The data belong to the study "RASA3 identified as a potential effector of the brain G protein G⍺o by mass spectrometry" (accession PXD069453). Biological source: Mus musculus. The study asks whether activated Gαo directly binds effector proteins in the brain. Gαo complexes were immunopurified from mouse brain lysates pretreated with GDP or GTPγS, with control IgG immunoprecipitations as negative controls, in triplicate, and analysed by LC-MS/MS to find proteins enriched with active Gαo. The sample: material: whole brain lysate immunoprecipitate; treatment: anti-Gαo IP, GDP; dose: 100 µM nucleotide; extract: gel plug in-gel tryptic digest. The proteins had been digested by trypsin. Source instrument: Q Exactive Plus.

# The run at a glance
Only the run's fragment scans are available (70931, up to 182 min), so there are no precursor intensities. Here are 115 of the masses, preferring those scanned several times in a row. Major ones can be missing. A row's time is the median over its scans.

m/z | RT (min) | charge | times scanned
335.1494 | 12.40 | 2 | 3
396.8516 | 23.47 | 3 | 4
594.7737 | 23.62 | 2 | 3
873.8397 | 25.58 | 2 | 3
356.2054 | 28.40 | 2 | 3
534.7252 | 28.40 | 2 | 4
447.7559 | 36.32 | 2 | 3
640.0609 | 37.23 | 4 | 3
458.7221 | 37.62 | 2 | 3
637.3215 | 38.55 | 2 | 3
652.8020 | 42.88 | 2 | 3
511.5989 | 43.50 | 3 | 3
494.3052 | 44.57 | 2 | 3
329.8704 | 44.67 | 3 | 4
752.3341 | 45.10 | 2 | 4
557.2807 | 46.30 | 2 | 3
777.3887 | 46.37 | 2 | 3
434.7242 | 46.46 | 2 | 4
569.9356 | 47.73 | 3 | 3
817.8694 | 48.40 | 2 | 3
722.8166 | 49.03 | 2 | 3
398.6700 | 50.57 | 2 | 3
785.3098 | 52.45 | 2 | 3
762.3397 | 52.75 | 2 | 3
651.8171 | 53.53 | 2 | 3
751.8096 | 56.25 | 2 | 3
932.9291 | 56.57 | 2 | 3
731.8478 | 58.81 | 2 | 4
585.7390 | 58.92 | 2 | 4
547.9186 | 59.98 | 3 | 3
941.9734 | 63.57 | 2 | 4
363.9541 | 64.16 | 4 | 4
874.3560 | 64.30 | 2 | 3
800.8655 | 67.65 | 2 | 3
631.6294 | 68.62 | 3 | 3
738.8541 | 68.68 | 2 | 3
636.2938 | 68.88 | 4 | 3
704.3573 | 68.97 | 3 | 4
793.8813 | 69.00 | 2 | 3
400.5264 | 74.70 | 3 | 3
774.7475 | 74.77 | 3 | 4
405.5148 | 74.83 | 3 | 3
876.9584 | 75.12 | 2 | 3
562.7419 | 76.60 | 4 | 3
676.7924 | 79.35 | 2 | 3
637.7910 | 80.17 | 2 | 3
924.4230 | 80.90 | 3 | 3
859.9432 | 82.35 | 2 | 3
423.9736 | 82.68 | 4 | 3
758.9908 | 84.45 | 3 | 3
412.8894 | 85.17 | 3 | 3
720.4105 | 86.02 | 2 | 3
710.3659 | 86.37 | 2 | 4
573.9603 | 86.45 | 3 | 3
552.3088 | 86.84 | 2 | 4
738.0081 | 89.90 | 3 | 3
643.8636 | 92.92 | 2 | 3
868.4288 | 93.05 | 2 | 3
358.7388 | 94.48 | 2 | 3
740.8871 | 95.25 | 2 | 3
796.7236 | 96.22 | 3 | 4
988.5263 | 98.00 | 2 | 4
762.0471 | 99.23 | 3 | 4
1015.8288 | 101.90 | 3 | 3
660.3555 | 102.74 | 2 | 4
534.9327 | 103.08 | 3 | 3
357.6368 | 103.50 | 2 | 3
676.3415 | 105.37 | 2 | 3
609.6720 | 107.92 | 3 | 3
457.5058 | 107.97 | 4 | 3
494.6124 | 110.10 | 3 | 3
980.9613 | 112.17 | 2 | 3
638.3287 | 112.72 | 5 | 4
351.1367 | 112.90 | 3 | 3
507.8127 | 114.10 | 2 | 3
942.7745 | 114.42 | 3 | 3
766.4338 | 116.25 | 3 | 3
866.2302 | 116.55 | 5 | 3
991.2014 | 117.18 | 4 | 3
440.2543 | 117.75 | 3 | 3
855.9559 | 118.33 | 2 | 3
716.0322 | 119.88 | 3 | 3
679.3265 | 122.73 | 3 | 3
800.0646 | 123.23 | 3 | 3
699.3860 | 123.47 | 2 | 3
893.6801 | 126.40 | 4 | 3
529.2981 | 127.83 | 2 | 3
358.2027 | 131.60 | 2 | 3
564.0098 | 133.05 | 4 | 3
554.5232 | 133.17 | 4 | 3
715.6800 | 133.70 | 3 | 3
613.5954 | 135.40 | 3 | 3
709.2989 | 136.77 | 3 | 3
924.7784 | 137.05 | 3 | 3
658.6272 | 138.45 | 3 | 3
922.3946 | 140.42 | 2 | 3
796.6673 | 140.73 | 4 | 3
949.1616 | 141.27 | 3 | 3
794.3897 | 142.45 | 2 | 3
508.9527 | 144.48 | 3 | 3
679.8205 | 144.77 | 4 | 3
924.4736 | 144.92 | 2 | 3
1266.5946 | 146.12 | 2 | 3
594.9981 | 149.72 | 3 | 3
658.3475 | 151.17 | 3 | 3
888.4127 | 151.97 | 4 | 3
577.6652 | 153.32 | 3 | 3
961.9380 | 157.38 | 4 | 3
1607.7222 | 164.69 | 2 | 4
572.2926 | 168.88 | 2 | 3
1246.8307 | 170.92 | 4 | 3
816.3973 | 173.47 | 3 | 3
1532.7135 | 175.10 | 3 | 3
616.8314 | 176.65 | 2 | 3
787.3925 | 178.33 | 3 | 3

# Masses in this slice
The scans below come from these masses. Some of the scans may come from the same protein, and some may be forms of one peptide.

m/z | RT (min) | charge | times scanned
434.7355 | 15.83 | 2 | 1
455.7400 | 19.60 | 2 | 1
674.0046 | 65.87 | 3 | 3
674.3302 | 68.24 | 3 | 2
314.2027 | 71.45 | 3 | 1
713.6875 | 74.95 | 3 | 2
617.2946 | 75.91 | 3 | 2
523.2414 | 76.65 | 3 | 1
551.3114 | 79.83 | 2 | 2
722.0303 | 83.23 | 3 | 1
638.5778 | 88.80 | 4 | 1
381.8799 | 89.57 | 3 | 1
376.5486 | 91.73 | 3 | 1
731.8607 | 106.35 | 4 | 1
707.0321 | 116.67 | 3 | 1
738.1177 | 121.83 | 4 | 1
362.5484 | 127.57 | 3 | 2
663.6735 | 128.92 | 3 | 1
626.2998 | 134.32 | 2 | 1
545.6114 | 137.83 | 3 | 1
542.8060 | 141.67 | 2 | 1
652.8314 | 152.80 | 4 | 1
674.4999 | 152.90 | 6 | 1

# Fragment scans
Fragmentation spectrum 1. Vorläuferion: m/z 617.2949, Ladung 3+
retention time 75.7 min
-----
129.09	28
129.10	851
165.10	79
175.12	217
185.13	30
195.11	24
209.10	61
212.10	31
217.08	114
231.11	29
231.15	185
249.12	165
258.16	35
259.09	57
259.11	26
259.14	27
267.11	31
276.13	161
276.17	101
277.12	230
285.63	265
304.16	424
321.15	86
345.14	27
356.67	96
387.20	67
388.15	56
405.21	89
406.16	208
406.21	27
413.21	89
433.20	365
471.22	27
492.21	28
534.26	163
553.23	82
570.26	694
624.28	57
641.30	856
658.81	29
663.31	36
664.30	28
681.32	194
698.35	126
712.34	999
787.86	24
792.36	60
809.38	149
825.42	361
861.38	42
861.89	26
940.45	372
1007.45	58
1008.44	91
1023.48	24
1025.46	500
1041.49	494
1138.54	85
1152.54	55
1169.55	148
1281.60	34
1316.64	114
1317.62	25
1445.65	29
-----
Peak identities: 175.12: y1, 304.16: y2, 433.20: y3, 570.26: y4, 285.63: y4^2, 641.30: y5, 321.15: y5^2, 712.34: y6, 356.67: y6^2, 825.42: y7, 413.21: y7^2, 940.45: y8, 1041.49: y9, 1169.55: y10, 658.81: y11^2, 1445.65: y12, 787.86: y13^2, 276.17: b2, 405.21: b3, 534.26: b4, 681.32: b5, 809.38: b6, 1025.46: b8, 1138.54: b9, 553.23: y4-NH3, 624.28: y5-NH3, 1023.48: y9-H2O, 1152.54: y10-NH3, 258.16: b2-H2O, 259.14: b2-NH3, 387.20: b3-H2O, 663.31: b5-H2O, 664.30: b5-NH3, 792.36: b6-NH3, 1007.45: b8-H2O, 1008.44: b8-NH3, 185.13: internal LA, 209.10: internal AH, 217.08: internal TD, 249.12: internal FE-CO, 267.11: internal HE, 276.13: internal FQ, 277.12: internal FE, 345.14: internal QTD, 388.15: internal FEE-H2O, 406.16: internal FEE, 492.21: internal FQTD
Best hit: KFEEFQTDLAAHEER 99%

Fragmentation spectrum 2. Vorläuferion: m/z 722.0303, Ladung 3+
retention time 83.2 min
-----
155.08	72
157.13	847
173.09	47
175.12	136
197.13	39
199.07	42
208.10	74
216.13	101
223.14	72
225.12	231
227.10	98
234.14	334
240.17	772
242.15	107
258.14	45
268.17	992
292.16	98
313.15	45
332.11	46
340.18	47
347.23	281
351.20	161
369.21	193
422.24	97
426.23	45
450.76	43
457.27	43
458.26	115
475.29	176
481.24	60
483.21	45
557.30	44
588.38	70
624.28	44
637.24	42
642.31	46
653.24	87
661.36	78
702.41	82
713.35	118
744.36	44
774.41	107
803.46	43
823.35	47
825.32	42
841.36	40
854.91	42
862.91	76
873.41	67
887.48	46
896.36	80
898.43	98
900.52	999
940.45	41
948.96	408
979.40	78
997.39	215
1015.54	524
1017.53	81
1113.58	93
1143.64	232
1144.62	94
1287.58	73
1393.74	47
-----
Peak identities: 234.14: y2, 347.23: y3, 475.29: y4, 588.38: y5, 803.46: y7, 900.52: y8, 450.76: y8^2, 1015.54: y9, 1143.64: y10, 1393.74: y12, 862.91: y15^2, 898.43: y16^2, 948.96: y17^2, 268.17: b2, 369.21: b3, 642.31: b6, 216.13: y2-H2O, 457.27: y4-H2O, 458.26: y4-NH3, 940.45: y17-NH3^2, 351.20: b3-H2O, 422.24: b4-H2O, 841.36: b8-NH3, 624.28: b11-NH3^2, 240.17: a2, 155.08: internal TA-H2O, 173.09: internal TA, 242.15: internal IQ, 292.16: internal YK, 313.15: internal PTN, 332.11: internal SDE, 426.23: internal PTNI
Best hit: (+26.02)-LQTASDESYKDPTNIQLSK 85%

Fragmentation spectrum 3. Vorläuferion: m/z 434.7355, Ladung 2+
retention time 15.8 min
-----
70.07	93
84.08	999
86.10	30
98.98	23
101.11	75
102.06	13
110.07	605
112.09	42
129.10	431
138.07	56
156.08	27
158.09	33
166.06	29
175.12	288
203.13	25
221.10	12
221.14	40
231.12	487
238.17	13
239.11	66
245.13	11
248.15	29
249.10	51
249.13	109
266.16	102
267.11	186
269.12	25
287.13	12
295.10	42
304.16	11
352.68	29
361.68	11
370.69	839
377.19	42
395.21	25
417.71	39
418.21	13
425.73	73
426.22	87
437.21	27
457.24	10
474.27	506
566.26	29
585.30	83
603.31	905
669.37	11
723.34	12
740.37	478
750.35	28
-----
Peak identities: 175.12: y1, 304.16: y2, 474.27: y4, 603.31: y5, 740.37: y6, 370.69: y6^2, 266.16: b2, 395.21: b3, 158.09: y1-NH3, 287.13: y2-NH3, 457.24: y4-NH3, 585.30: y5-H2O, 723.34: y6-NH3, 361.68: y6-H2O^2, 248.15: b2-H2O, 249.13: b2-NH3, 377.19: b3-H2O, 101.11: a1, 238.17: a2, 425.73: prec-H2O^2, 426.22: prec-NH3^2, 239.11: internal HE-CO, 249.10: internal HE-H2O, 267.11: internal HE, 437.21: internal HEGL, 84.08: immonium K-NH3, 86.10: immonium L/I, 102.06: immonium E, 110.07: immonium H, 112.09: immonium R-NH3
Best hit: KHEGLER 99%

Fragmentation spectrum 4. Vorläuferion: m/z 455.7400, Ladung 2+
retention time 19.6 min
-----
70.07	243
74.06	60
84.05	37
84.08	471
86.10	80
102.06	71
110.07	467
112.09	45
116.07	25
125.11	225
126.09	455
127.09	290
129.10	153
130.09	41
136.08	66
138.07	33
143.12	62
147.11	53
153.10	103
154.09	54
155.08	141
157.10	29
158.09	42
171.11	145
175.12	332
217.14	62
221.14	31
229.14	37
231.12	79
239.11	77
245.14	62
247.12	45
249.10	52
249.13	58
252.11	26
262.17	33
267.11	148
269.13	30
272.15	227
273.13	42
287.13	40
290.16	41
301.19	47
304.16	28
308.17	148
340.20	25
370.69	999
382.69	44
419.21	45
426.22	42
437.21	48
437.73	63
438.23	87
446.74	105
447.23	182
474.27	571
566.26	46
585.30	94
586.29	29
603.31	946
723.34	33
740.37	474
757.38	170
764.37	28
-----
Relative to scan 3, this peptide measures about 42.01 Da heavier. Shared peaks include that scan's y1, y2, y4, y5, y6 and y6^2. Moved by the same mass: scan 3's b2 to 308.17, b3 to 437.21.
Peak identities: 175.12: y1, 304.16: y2, 474.27: y4, 603.31: y5, 740.37: y6, 370.69: y6^2, 171.11: b1, 308.17: b2, 437.21: b3, 158.09: y1-NH3, 287.13: y2-NH3, 585.30: y5-H2O, 723.34: y6-NH3, 290.16: b2-H2O, 419.21: b3-H2O, 143.12: a1, 446.74: prec-H2O^2, 447.23: prec-NH3^2, 239.11: internal HE-CO, 249.10: internal HE-H2O, 267.11: internal HE, 84.05: immonium E-H2O, 84.08: immonium K-NH3, 86.10: immonium L/I, 102.06: immonium E, 110.07: immonium H, 112.09: immonium R-NH3
Best hit: (+42.01)-KHEGLER 90%

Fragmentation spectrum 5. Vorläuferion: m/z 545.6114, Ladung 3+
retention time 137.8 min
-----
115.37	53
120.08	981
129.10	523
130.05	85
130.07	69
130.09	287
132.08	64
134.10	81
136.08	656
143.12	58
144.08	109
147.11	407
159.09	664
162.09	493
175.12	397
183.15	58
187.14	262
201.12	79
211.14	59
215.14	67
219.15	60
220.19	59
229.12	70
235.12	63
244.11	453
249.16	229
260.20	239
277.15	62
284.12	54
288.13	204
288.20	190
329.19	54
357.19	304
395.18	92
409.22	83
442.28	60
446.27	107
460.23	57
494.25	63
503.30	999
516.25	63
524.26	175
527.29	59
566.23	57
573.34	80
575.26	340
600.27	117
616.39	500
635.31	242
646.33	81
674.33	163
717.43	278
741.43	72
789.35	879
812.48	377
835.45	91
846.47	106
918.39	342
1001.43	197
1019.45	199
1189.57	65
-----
Peak identities: 147.11: y1, 260.20: y2, 446.27: y3, 503.30: y4, 616.39: y5, 717.43: y6, 846.47: y7, 460.23: b3, 575.26: b4, 288.13: b4^2, 674.33: b5, 789.35: b6, 395.18: b6^2, 918.39: b7, 1019.45: b8, 129.10: y1-H2O, 130.09: y1-NH3, 1001.43: b8-H2O, 162.09: a1, 646.33: a5, 187.14: internal TI-CO, 215.14: internal TI, 244.11: internal GW, 357.19: internal IGW, 120.08: immonium F, 159.09: immonium W
Best hit: (+42.01)-FNRDVDETIGWIK 80%

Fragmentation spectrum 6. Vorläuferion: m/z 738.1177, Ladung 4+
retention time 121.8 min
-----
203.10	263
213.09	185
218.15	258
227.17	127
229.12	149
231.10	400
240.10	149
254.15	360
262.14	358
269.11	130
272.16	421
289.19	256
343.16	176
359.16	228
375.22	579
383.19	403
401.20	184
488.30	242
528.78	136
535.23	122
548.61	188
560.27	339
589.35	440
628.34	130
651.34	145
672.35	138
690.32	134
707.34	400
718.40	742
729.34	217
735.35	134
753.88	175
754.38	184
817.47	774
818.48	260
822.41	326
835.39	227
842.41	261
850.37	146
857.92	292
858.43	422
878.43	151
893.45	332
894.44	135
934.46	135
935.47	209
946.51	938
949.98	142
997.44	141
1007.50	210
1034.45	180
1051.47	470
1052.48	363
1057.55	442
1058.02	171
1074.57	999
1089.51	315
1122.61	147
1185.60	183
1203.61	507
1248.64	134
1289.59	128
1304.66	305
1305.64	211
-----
Peak identities: 218.15: y2, 289.19: y3, 651.34: y6, 753.88: y13^2, 822.41: y14^2, 548.61: y14^3, 857.92: y15^2, 893.45: y16^2, 949.98: y17^2, 1007.50: y18^2, 1058.02: y19^2, 560.27: b4, 707.34: b5, 835.39: b6, 1051.47: b8, 272.16: y3-NH3, 1034.45: b8-NH3, 1289.59: b11-NH3, 343.16: internal VNE, 401.20: internal TDLA, 754.38: y13^2 iso1, 858.43: y15^2 iso1
Best hit: (+26.02)-KFEEFQTDLAAHEERVNEVSQFAAK 70%

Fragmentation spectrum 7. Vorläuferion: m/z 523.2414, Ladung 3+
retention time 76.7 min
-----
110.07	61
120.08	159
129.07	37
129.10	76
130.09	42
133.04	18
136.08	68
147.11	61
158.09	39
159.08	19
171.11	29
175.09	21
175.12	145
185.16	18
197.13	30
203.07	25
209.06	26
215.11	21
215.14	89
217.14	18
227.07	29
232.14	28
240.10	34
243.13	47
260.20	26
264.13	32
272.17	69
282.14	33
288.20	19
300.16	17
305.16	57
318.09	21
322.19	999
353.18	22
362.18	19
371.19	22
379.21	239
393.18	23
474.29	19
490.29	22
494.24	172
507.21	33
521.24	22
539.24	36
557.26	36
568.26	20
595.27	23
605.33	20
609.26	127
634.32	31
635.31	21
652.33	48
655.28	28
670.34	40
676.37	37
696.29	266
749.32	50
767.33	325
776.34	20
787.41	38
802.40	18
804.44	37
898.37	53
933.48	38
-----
Peak identities: 175.12: y1, 232.14: y2, 379.21: y3, 494.24: y4, 609.26: y5, 696.29: y6, 767.33: y7, 898.37: y8, 300.16: b2, 557.26: b4, 670.34: b5, 158.09: y1-NH3, 215.11: y2-NH3, 362.18: y3-NH3, 749.32: y7-H2O, 282.14: b2-H2O, 539.24: b4-H2O, 652.33: b5-H2O, 159.08: internal AS, 203.07: internal SD, 318.09: internal SDD, 353.18: internal EQL-H2O, 371.19: internal EQL, 120.08: immonium F
Best hit: (+42.01)-EKEQLMASDDFGR 80% / EK(+42.01)EQLMASDDFGR 10%

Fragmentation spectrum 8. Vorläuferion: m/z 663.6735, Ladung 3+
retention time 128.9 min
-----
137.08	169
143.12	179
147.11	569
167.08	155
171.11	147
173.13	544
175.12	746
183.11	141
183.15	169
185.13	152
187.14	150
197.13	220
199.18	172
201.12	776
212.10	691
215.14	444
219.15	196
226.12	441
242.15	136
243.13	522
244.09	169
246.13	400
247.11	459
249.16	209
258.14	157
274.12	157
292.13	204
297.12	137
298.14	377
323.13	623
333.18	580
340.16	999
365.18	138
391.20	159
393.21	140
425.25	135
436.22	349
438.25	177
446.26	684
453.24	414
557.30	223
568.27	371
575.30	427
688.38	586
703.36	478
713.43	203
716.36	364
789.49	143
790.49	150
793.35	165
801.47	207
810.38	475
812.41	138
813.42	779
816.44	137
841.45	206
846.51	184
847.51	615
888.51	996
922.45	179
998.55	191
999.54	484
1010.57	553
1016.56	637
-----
Peak identities: 147.11: y1, 333.18: y3, 446.26: y4, 575.30: y5, 688.38: y6, 801.47: y7, 888.51: y8, 1016.56: y9, 212.10: b2, 340.16: b3, 453.24: b4, 568.27: b5, 810.38: b7, 258.14: y2-H2O, 557.30: y5-H2O, 998.55: y9-H2O, 999.54: y9-NH3, 323.13: b3-NH3, 436.22: b4-NH3, 793.35: b7-NH3, 143.12: internal LG-CO, 171.11: internal LG, 173.13: internal SL-CO, 183.11: internal SL-H2O, 201.12: internal SL, 215.14: internal LE-CO, 242.15: internal QI, 243.13: internal LE, 292.13: internal QY
Best hit: (+26.02)-QGQIDNQYQSLLELGEK 90%

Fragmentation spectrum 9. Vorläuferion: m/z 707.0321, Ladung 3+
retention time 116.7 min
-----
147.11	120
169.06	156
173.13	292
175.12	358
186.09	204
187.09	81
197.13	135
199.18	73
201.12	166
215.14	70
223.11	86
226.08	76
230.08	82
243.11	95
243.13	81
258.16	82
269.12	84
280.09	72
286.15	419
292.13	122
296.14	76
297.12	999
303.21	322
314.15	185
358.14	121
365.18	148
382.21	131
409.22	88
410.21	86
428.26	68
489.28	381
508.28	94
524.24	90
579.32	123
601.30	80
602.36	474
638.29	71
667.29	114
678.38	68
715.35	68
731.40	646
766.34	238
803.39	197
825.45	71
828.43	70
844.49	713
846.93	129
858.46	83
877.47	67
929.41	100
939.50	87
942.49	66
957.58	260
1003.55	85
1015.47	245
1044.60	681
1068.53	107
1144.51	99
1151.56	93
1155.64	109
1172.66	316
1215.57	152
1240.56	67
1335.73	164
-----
Peak identities: 175.12: y1, 303.21: y2, 489.28: y4, 602.36: y5, 731.40: y6, 844.49: y7, 957.58: y8, 1044.60: y9, 1172.66: y10, 1335.73: y11, 846.93: y14^2, 186.09: b2, 314.15: b3, 1155.64: y10-NH3, 169.06: b2-NH3, 296.14: b3-H2O, 297.12: b3-NH3, 409.22: b4-H2O, 410.21: b4-NH3, 524.24: b5-H2O, 638.29: b6-H2O, 766.34: b7-H2O, 929.41: b8-H2O, 1144.51: b10-H2O, 173.13: internal SL-CO, 201.12: internal SL, 215.14: internal LE-CO, 230.08: internal DN, 243.11: internal NQ, 243.13: internal LE, 292.13: internal QY, 358.14: internal DNQ
Best hit: QGQIDNQYQSLLELGEKR 99%

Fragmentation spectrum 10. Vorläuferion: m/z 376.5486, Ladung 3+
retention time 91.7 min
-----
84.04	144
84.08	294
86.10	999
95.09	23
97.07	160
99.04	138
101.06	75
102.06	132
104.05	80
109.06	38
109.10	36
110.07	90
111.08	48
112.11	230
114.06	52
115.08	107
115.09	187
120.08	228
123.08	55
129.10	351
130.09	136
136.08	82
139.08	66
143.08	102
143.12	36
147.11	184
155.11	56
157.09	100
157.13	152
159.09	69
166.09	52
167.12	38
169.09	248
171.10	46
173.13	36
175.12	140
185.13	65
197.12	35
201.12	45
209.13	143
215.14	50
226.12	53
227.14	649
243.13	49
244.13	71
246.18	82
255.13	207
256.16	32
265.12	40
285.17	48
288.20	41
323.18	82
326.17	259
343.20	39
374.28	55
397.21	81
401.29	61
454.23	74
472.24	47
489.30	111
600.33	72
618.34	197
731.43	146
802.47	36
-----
Peak identities: 147.11: y1, 246.18: y2, 374.28: y3, 489.30: y4, 618.34: y5, 731.43: y6, 802.47: y7, 255.13: b2, 326.17: b3, 397.21: b4, 129.10: y1-H2O, 130.09: y1-NH3, 600.33: y5-H2O, 114.06: a1, 227.14: a2, 115.09: internal AA-CO, 143.08: internal AA, 157.13: internal LA-CO, 185.13: internal LA, 215.14: internal LE-CO, 243.13: internal LE, 244.13: internal DK, 256.16: internal LAA, 343.20: internal DKV, 472.24: internal EDKV, 84.04: immonium E-H2O, 84.08: immonium K-NH3, 86.10: immonium L/I, 102.06: immonium E
Best hit: (+26.02)-DLAALEDKVK 85%

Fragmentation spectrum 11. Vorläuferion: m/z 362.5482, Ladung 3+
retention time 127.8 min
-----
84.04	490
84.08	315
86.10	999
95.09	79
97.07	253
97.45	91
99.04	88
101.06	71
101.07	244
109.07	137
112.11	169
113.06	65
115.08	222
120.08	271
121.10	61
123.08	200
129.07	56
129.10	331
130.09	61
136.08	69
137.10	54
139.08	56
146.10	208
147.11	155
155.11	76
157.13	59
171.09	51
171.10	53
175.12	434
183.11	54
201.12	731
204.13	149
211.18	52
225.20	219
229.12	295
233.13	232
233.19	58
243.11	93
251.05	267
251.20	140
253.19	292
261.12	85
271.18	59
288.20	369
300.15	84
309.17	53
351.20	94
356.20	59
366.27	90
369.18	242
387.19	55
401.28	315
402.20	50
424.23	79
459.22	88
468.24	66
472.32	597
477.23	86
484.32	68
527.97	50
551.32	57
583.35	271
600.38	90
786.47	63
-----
Peak identities: 175.12: y1, 288.20: y2, 401.28: y3, 472.32: y4, 600.38: y5, 786.47: y7, 229.12: b2, 300.15: b3, 387.19: b4, 271.18: y2-NH3, 583.35: y5-NH3, 369.18: b4-H2O, 468.24: b5-H2O, 201.12: a2, 84.04: immonium Q-NH3, 86.10: immonium L/I, 101.07: immonium Q
Best hit: DLASVQALLR 99%

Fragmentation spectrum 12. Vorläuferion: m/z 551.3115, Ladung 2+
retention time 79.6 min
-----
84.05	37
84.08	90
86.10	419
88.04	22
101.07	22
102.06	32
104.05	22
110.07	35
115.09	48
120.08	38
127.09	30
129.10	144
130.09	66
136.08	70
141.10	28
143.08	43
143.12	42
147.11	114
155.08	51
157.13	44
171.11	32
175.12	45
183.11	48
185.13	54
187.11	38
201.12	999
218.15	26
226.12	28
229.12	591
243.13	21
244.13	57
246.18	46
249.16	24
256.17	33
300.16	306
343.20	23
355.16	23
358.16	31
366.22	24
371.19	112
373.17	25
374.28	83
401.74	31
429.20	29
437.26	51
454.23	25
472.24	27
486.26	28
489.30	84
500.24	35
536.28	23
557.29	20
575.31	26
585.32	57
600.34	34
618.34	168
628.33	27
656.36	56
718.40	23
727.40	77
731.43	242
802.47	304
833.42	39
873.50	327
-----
Compared with scan 10, this peptide measures about 26.02 Da lighter. Recurring here: that scan's y1, y2, y3, y4, y5, y6 and y7. Shifted by that mass: that scan's b2 to 229.12, b3 to 300.16, b4 to 371.19.
Peak identities: 147.11: y1, 246.18: y2, 374.28: y3, 489.30: y4, 618.34: y5, 731.43: y6, 366.22: y6^2, 802.47: y7, 401.74: y7^2, 873.50: y8, 437.26: y8^2, 229.12: b2, 300.16: b3, 371.19: b4, 129.10: y1-H2O, 130.09: y1-NH3, 600.34: y5-H2O, 88.04: a1, 201.12: a2, 343.20: a4, 115.09: internal AA-CO, 143.08: internal AA, 157.13: internal LA-CO, 185.13: internal LA, 243.13: internal LE, 244.13: internal DK, 256.17: internal LAA, 355.16: internal EDK-H2O, 358.16: internal LED, 373.17: internal EDK, 429.20: internal ALED, 472.24: internal EDKV, 486.26: internal LEDK, 84.05: immonium E-H2O, 84.08: immonium K-NH3, 86.10: immonium L/I, 102.06: immonium E
Best hit: DLAALEDKVK 99%

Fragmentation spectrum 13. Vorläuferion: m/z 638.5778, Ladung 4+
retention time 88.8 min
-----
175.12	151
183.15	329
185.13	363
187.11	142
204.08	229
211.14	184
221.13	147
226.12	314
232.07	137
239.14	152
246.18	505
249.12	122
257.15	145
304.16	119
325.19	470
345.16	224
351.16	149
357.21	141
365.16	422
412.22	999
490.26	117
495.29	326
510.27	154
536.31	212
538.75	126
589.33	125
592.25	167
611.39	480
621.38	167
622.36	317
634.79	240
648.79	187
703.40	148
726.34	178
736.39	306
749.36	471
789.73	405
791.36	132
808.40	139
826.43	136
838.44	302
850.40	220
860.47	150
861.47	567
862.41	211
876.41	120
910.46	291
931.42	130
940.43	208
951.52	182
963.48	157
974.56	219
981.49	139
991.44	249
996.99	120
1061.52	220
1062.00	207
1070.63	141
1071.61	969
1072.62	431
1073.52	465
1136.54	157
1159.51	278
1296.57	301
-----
Peak identities: 246.18: y2, 703.40: y6, 861.47: y8, 974.56: y9, 1071.61: y10, 536.31: y10^2, 736.39: y20^3, 789.73: y21^3, 185.13: b2, 345.16: b3, 357.21: y3-H2O
Best hit: ALC(+57.02)AEADRLQQSHPLSASQIQ(+0.98)VK 50% / ALC(+57.02)AEADRLQQSHPLSASQ(+0.98)IQVK 40%

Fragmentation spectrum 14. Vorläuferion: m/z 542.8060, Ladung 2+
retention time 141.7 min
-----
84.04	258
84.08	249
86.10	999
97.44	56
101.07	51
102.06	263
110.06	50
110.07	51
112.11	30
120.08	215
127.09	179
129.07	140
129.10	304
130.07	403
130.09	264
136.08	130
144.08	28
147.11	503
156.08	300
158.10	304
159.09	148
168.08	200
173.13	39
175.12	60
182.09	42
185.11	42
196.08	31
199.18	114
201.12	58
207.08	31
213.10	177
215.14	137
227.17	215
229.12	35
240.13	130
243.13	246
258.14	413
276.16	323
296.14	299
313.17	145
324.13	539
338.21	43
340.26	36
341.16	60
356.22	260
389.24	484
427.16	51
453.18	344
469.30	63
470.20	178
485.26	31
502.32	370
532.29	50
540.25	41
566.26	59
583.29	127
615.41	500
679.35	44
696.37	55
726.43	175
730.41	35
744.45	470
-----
Peak identities: 147.11: y1, 276.16: y2, 389.24: y3, 502.32: y4, 615.41: y5, 744.45: y6, 341.16: b2, 470.20: b3, 583.29: b4, 696.37: b5, 129.10: y1-H2O, 130.09: y1-NH3, 258.14: y2-H2O, 726.43: y6-H2O, 324.13: b2-NH3, 453.18: b3-NH3, 566.26: b4-NH3, 127.09: a1, 313.17: a2, 199.18: internal LL-CO, 215.14: internal EL-CO, 227.17: internal LL, 243.13: internal EL, 338.21: internal ELL-H2O, 340.26: internal LLL, 356.22: internal ELL, 469.30: internal ELLL, 84.04: immonium E-H2O, 84.08: immonium K-NH3, 86.10: immonium L/I, 101.07: immonium Q, 102.06: immonium E, 159.09: immonium W
Best hit: (+26.02)-QWELLLEK 40%

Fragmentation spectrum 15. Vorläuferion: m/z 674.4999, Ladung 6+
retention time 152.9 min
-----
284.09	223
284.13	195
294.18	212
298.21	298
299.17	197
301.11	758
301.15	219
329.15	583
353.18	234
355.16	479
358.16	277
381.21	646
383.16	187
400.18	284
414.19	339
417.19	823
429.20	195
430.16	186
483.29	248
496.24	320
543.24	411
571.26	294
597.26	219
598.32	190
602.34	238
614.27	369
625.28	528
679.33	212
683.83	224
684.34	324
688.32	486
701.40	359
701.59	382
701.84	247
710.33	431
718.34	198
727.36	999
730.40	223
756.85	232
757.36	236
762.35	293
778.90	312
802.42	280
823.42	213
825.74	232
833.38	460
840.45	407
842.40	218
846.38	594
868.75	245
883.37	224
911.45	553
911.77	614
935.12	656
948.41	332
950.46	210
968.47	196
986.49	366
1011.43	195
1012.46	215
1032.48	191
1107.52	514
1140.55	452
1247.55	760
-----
Peak identities: 294.18: y2, 381.21: y3, 496.24: y4, 625.28: y5, 762.35: y6, 833.38: y7, 417.19: y7^2, 948.41: y8, 1247.55: y11, 688.32: y12^2, 756.85: y13^2, 825.74: y21^3, 868.75: y22^3, 911.45: y24^3, 935.12: y25^3, 298.21: b3, 483.29: b5, 598.32: b6, 727.36: b7, 840.45: b8, 1140.55: b11, 679.33: y12-H2O^2, 710.33: b7-NH3, 823.42: b8-NH3, 299.17: internal INA, 301.11: internal NAD, 329.15: internal NDV, 358.16: internal DEL, 400.18: internal ANDV, 429.20: internal ADEL, 430.16: internal NADE, 757.36: y13^2 iso1
Best hit: ALINADELANDVAGAEALLDRHQEHKGEIDAHEDSFK 99%

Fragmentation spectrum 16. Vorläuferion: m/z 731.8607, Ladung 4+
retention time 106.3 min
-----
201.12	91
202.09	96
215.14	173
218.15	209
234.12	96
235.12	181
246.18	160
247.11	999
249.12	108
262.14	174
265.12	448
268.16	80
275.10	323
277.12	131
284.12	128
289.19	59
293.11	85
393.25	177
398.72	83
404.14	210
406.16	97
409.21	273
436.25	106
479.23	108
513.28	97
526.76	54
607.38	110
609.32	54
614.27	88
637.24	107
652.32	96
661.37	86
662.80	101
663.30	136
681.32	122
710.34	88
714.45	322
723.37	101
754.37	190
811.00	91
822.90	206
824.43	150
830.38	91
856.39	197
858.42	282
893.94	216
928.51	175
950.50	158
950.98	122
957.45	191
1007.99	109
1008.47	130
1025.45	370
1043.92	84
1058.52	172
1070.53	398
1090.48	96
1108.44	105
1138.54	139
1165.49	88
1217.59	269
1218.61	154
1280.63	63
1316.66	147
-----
Against scan 1, the neutral mass is about 1074.55 Da heavier. Recurring here: that scan's b5, b8 and b9. Shifted by that mass, divided by the ion's charge: that scan's y4^2 to 822.90 (y14^2 here), y5^2 to 858.42 (y15^2 here), y6^2 to 893.94 (y16^2 here).
Peak identities: 218.15: y2, 289.19: y3, 436.25: y4, 652.32: y6, 754.37: y13^2, 822.90: y14^2, 858.42: y15^2, 893.94: y16^2, 1007.99: y18^2, 1058.52: y19^2, 681.32: b5, 1025.45: b8, 1138.54: b9, 1280.63: b11, 830.38: b21^3, 201.12: y2-NH3, 663.30: b5-H2O, 957.45: b16-NH3^2, 406.16: internal FEE
Best hit: KFEEFQTDLAAHEERVNEVSQ(+0.98)FAAK 85% / KFEEFQTDLAAHEERVN(+0.98)EVSQFAAK 10%

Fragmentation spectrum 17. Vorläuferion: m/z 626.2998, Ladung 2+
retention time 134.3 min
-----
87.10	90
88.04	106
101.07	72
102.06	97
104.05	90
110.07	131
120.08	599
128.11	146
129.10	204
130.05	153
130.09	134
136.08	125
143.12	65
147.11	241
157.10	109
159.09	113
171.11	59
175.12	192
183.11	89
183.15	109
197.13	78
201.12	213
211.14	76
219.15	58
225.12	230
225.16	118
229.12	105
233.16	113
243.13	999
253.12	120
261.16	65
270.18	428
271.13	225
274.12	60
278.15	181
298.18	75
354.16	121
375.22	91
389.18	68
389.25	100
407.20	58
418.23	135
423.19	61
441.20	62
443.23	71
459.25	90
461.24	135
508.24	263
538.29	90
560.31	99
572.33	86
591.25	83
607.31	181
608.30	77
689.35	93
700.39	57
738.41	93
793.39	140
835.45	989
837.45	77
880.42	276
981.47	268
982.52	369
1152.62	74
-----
Peak identities: 147.11: y1, 278.15: y2, 407.20: y3, 508.24: y4, 607.31: y5, 793.39: y6, 880.42: y7, 981.47: y8, 271.13: b2, 129.10: y1-H2O, 130.09: y1-NH3, 389.18: y3-H2O, 253.12: b2-H2O, 354.16: b3-H2O, 441.20: b4-H2O, 130.05: a1, 243.13: a2, 88.04: immonium D, 102.06: immonium E, 104.05: immonium M, 159.09: immonium W
Best hit: (+42.01)-DLTSWVTEMK 80%

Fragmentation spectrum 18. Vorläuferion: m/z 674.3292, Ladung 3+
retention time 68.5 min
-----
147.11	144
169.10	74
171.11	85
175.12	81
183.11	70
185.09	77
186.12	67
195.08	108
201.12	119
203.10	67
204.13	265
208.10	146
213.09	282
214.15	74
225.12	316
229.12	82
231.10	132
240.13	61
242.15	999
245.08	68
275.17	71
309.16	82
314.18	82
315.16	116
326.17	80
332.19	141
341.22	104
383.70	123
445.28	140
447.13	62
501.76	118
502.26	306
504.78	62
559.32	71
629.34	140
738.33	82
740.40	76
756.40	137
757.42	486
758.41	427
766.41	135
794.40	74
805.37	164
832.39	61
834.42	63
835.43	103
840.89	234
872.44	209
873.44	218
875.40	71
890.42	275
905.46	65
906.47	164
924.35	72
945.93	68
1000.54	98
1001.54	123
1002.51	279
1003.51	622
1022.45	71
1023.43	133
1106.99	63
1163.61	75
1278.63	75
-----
Peak identities: 147.11: y1, 204.13: y2, 332.19: y3, 445.28: y4, 559.32: y5, 757.42: y7, 872.44: y8, 1000.54: y9, 1163.61: y10, 1278.63: y11, 805.37: y14^2, 840.89: y15^2, 890.42: y16^2, 242.15: b2, 341.22: b3, 186.12: y2-H2O, 314.18: y3-H2O, 315.16: y3-NH3, 740.40: y7-NH3, 945.93: y17-NH3^2, 225.12: b2-NH3, 214.15: a2, 171.11: internal VA, 185.09: internal DP-CO, 213.09: internal DP, 245.08: internal DE, 447.13: internal SDEN(+0.98), 1001.54: y9 iso1
Best hit: LQVASDEN(+0.98)YKDPTNLQGK 98%

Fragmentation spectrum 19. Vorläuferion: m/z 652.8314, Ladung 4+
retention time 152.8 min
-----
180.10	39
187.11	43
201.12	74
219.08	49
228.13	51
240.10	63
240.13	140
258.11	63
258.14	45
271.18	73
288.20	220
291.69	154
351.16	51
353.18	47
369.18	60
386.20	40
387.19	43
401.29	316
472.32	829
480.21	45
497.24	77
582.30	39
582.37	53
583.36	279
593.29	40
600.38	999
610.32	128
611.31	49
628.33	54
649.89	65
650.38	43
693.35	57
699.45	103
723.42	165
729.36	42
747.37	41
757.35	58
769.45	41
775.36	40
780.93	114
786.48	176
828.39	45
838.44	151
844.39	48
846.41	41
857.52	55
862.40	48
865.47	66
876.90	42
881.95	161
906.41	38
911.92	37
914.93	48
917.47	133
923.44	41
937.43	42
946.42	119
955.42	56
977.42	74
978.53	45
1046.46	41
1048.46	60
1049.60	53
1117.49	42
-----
Against scan 11, this peptide measures about 1522.67 Da heavier. Shared peaks include that scan's y2, y3, y4, y5 and y7.
Peak identities: 288.20: y2, 401.29: y3, 472.32: y4, 600.38: y5, 699.45: y6, 786.48: y7, 857.52: y8, 649.89: y12^2, 723.42: y13^2, 780.93: y14^2, 838.44: y15^2, 881.95: y16^2, 917.47: y17^2, 258.14: b2, 387.19: b3, 628.33: b5, 775.36: b6, 846.41: b7, 1048.46: b9, 911.92: b16^2, 955.42: b17^2, 271.18: y2-NH3, 583.36: y5-NH3, 769.45: y7-NH3, 240.13: b2-H2O, 369.18: b3-H2O, 497.24: b4-H2O, 610.32: b5-H2O, 611.31: b5-NH3, 757.35: b6-H2O, 828.39: b7-H2O, 946.42: b17-H2O^2, 747.37: a6, 187.11: internal SV, 219.08: internal M(+15.99)A, 228.13: internal VQ, 240.10: internal EQ-H2O, 258.11: internal EQ, 386.20: internal KEQ
Best hit: EKEQLM(+15.99)ASDDFGRDLASVQALLR 99%

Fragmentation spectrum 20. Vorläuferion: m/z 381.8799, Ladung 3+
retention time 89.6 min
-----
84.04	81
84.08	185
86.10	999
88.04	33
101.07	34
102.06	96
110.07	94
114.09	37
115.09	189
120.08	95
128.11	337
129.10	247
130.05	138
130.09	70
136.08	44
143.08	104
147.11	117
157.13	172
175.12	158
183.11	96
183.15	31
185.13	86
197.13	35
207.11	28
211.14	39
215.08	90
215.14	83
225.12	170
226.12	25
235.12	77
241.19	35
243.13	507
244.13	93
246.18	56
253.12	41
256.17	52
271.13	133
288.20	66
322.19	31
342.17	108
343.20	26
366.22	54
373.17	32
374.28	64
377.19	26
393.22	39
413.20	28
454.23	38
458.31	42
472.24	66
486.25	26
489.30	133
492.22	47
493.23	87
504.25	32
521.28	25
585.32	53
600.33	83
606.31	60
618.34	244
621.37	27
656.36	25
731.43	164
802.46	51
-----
Relative to scan 12, the neutral mass is about 42.01 Da heavier. Recurring here: that scan's y1, y2, y3, y4, y5, y6, y6^2 and y7. Moved by the same mass: scan 12's b2 to 271.13, b3 to 342.17, b4 to 413.20.
Peak identities: 147.11: y1, 246.18: y2, 374.28: y3, 489.30: y4, 618.34: y5, 731.43: y6, 366.22: y6^2, 802.46: y7, 271.13: b2, 342.17: b3, 413.20: b4, 129.10: y1-H2O, 130.09: y1-NH3, 600.33: y5-H2O, 393.22: y7-NH3^2, 253.12: b2-H2O, 130.05: a1, 243.13: a2, 115.09: internal AA-CO, 143.08: internal AA, 157.13: internal LA-CO, 185.13: internal LA, 256.17: internal LAA, 343.20: internal DKV, 373.17: internal EDK, 472.24: internal EDKV, 486.25: internal LEDK, 84.04: immonium E-H2O, 84.08: immonium K-NH3, 86.10: immonium L/I, 88.04: immonium D, 102.06: immonium E
Best hit: (+42.01)-DLAALEDKVK 80%

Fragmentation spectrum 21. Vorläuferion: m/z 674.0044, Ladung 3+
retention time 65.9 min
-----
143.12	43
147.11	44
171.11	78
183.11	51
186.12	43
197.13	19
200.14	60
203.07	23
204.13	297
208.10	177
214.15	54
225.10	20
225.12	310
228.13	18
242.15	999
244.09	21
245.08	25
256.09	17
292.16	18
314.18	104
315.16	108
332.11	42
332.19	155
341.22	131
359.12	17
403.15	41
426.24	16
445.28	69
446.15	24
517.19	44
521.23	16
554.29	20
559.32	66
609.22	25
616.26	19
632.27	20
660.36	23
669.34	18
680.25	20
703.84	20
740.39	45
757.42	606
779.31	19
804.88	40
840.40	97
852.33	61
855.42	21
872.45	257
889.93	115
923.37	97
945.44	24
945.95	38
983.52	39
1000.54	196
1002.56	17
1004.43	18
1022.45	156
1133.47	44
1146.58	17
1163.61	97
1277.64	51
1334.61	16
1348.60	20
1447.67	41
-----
Compared with scan 18, this peptide measures about 0.97 Da lighter. Recurring here: that scan's y2, y3, y4, y5, y7, y8, y9 and y10. Moved by the same mass, divided by the ion's charge: that scan's y11 to 1277.64, y14^2 to 804.88, y15^2 to 840.40, y16^2 to 889.93.
Peak identities: 147.11: y1, 204.13: y2, 332.19: y3, 445.28: y4, 559.32: y5, 660.36: y6, 757.42: y7, 872.45: y8, 1000.54: y9, 1163.61: y10, 1277.64: y11, 703.84: y12^2, 804.88: y14^2, 840.40: y15^2, 889.93: y16^2, 242.15: b2, 341.22: b3, 186.12: y2-H2O, 314.18: y3-H2O, 315.16: y3-NH3, 740.39: y7-NH3, 855.42: y8-NH3, 983.52: y9-NH3, 1146.58: y10-NH3, 945.44: y17-NH3^2, 225.12: b2-NH3, 214.15: a2, 143.12: internal VA-CO, 171.11: internal VA, 200.14: internal QV-CO, 203.07: internal SD, 228.13: internal QV, 244.09: internal EN, 245.08: internal DE, 292.16: internal YK, 332.11: internal SDE, 359.12: internal DEN, 403.15: internal ASDE, 426.24: internal PTNL, 446.15: internal SDEN, 521.23: internal NYKD, 554.29: internal PTNLQ, 945.95: y17-NH3^2 iso1
Best hit: LQVASDENYKDPTNLQGK 99%

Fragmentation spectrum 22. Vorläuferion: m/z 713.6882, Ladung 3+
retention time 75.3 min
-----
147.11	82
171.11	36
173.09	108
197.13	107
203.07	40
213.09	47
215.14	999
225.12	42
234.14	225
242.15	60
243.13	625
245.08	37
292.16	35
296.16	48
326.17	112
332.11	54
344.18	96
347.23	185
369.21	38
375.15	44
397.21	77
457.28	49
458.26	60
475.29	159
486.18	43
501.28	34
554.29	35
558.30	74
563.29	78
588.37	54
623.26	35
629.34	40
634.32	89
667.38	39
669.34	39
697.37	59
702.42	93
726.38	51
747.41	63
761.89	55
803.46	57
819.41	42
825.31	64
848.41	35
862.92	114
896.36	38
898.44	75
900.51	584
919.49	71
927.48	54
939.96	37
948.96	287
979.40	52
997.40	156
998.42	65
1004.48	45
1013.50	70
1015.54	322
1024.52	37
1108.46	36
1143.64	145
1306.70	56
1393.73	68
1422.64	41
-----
Relative to scan 2, this peptide measures about 25.03 Da lighter. Shared peaks include scan 2's y7, y8, y9, y10, y12, y15^2, y16^2 and y17^2. Shifted by that mass: scan 2's b2 to 243.13, b3 to 344.18.
Peak identities: 147.11: y1, 234.14: y2, 347.23: y3, 475.29: y4, 588.37: y5, 702.42: y6, 803.46: y7, 900.51: y8, 1015.54: y9, 1143.64: y10, 1306.70: y11, 1393.73: y12, 697.37: y12^2, 761.89: y13^2, 819.41: y14^2, 862.92: y15^2, 898.44: y16^2, 948.96: y17^2, 243.13: b2, 344.18: b3, 457.28: y4-H2O, 458.26: y4-NH3, 939.96: y17-H2O^2, 1004.48: y18-H2O^2, 225.12: b2-H2O, 326.17: b3-H2O, 397.21: b4-H2O, 215.14: a2, 173.09: internal TA, 203.07: internal SD, 213.09: internal DP, 242.15: internal IQ, 245.08: internal DE, 292.16: internal YK, 332.11: internal SDE, 375.15: internal TASD, 554.29: internal PTNIQ, 667.38: internal PTNIQL
Best hit: LQ(+0.98)TASDESYKDPTNIQLSK 98%

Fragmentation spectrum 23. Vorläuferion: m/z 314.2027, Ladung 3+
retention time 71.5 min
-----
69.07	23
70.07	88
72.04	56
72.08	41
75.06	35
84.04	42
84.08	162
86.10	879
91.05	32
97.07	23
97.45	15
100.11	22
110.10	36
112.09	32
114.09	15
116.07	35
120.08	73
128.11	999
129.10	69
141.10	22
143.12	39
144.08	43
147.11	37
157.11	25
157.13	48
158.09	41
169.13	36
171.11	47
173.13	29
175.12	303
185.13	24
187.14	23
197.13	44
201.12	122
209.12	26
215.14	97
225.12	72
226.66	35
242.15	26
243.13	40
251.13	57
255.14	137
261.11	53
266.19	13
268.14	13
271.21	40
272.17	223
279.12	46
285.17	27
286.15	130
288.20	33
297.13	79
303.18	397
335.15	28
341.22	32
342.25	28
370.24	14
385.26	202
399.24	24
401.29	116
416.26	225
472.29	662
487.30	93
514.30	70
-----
Peak identities: 175.12: y1, 303.18: y2, 416.26: y3, 487.30: y4, 341.22: b3, 171.11: b3^2, 157.11: y1-H2O, 158.09: y1-NH3, 285.17: y2-H2O, 286.15: y2-NH3, 399.24: y3-NH3, 266.19: b2-H2O, 128.11: a1, 157.13: internal LA-CO, 185.13: internal LA, 242.15: internal LQ, 370.24: internal KGLA, 84.04: immonium Q-NH3, 84.08: immonium K-NH3, 86.10: immonium L/I, 112.09: immonium R-NH3
Best hit: (+42.01)-LKGLALQR 90%

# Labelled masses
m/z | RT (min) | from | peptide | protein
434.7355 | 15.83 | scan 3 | KHEGLER | Sptan1
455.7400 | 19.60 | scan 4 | (+42.01)-KHEGLER | Sptan1
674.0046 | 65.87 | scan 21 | LQVASDENYKDPTNLQGK | Sptan1
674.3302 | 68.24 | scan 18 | LQVASDEN(+0.98)YKDPTNLQGK | Sptan1
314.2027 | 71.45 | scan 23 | (+42.01)-LKGLALQR | Sptan1
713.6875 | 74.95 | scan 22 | LQ(+0.98)TASDESYKDPTNIQLSK | a variant or close relative of Sptan1
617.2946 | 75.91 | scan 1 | KFEEFQTDLAAHEER | Sptan1
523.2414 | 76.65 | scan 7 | (+42.01)-EKEQLMASDDFGR (site uncertain) | Sptan1
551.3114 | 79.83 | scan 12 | DLAALEDKVK | Sptan1
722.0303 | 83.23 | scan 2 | (+26.02)-LQTASDESYKDPTNIQLSK | a variant or close relative of Sptan1
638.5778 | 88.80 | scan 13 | ALC(+57.02)AEADRLQQSHPLSASQIQ(+0.98)VK (site uncertain) | Sptan1
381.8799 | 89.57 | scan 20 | (+42.01)-DLAALEDKVK (uncertain) | Sptan1, if the peptide is right
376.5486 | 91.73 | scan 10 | (+26.02)-DLAALEDKVK | Sptan1
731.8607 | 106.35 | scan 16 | KFEEFQTDLAAHEERVNEVSQ(+0.98)FAAK (site uncertain) | Sptan1
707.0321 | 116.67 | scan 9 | QGQIDNQYQSLLELGEKR | a variant or close relative of Sptan1
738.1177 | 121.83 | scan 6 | (+26.02)-KFEEFQTDLAAHEERVNEVSQFAAK (uncertain) | Sptan1, if the peptide is right
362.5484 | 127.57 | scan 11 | DLASVQALLR | Sptan1
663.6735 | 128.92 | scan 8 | (+26.02)-QGQIDNQYQSLLELGEK | a variant or close relative of Sptan1
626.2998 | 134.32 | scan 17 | (+42.01)-DLTSWVTEMK (uncertain) | Sptan1, if the peptide is right
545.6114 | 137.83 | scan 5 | (+42.01)-FNRDVDETIGWIK (uncertain) | Sptan1, if the peptide is right
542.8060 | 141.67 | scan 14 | (+26.02)-QWELLLEK (only a guess) | Sptan1, if the peptide is right
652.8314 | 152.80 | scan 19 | EKEQLM(+15.99)ASDDFGRDLASVQALLR | Sptan1
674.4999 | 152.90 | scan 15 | ALINADELANDVAGAEALLDRHQEHKGEIDAHEDSFK | Sptan1

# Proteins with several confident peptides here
- Scans 1, 2, 3, 4, 7, 8, 9, 10, 11, 12, 13, 15, 16, 18, 19, 21, 22 and 23: 14 peptides of Spectrin alpha chain, non-erythrocytic 1 (Sptan1, P16546) or of its close relatives. Scans 5, 6, 14, 17 and 20 may belong here too.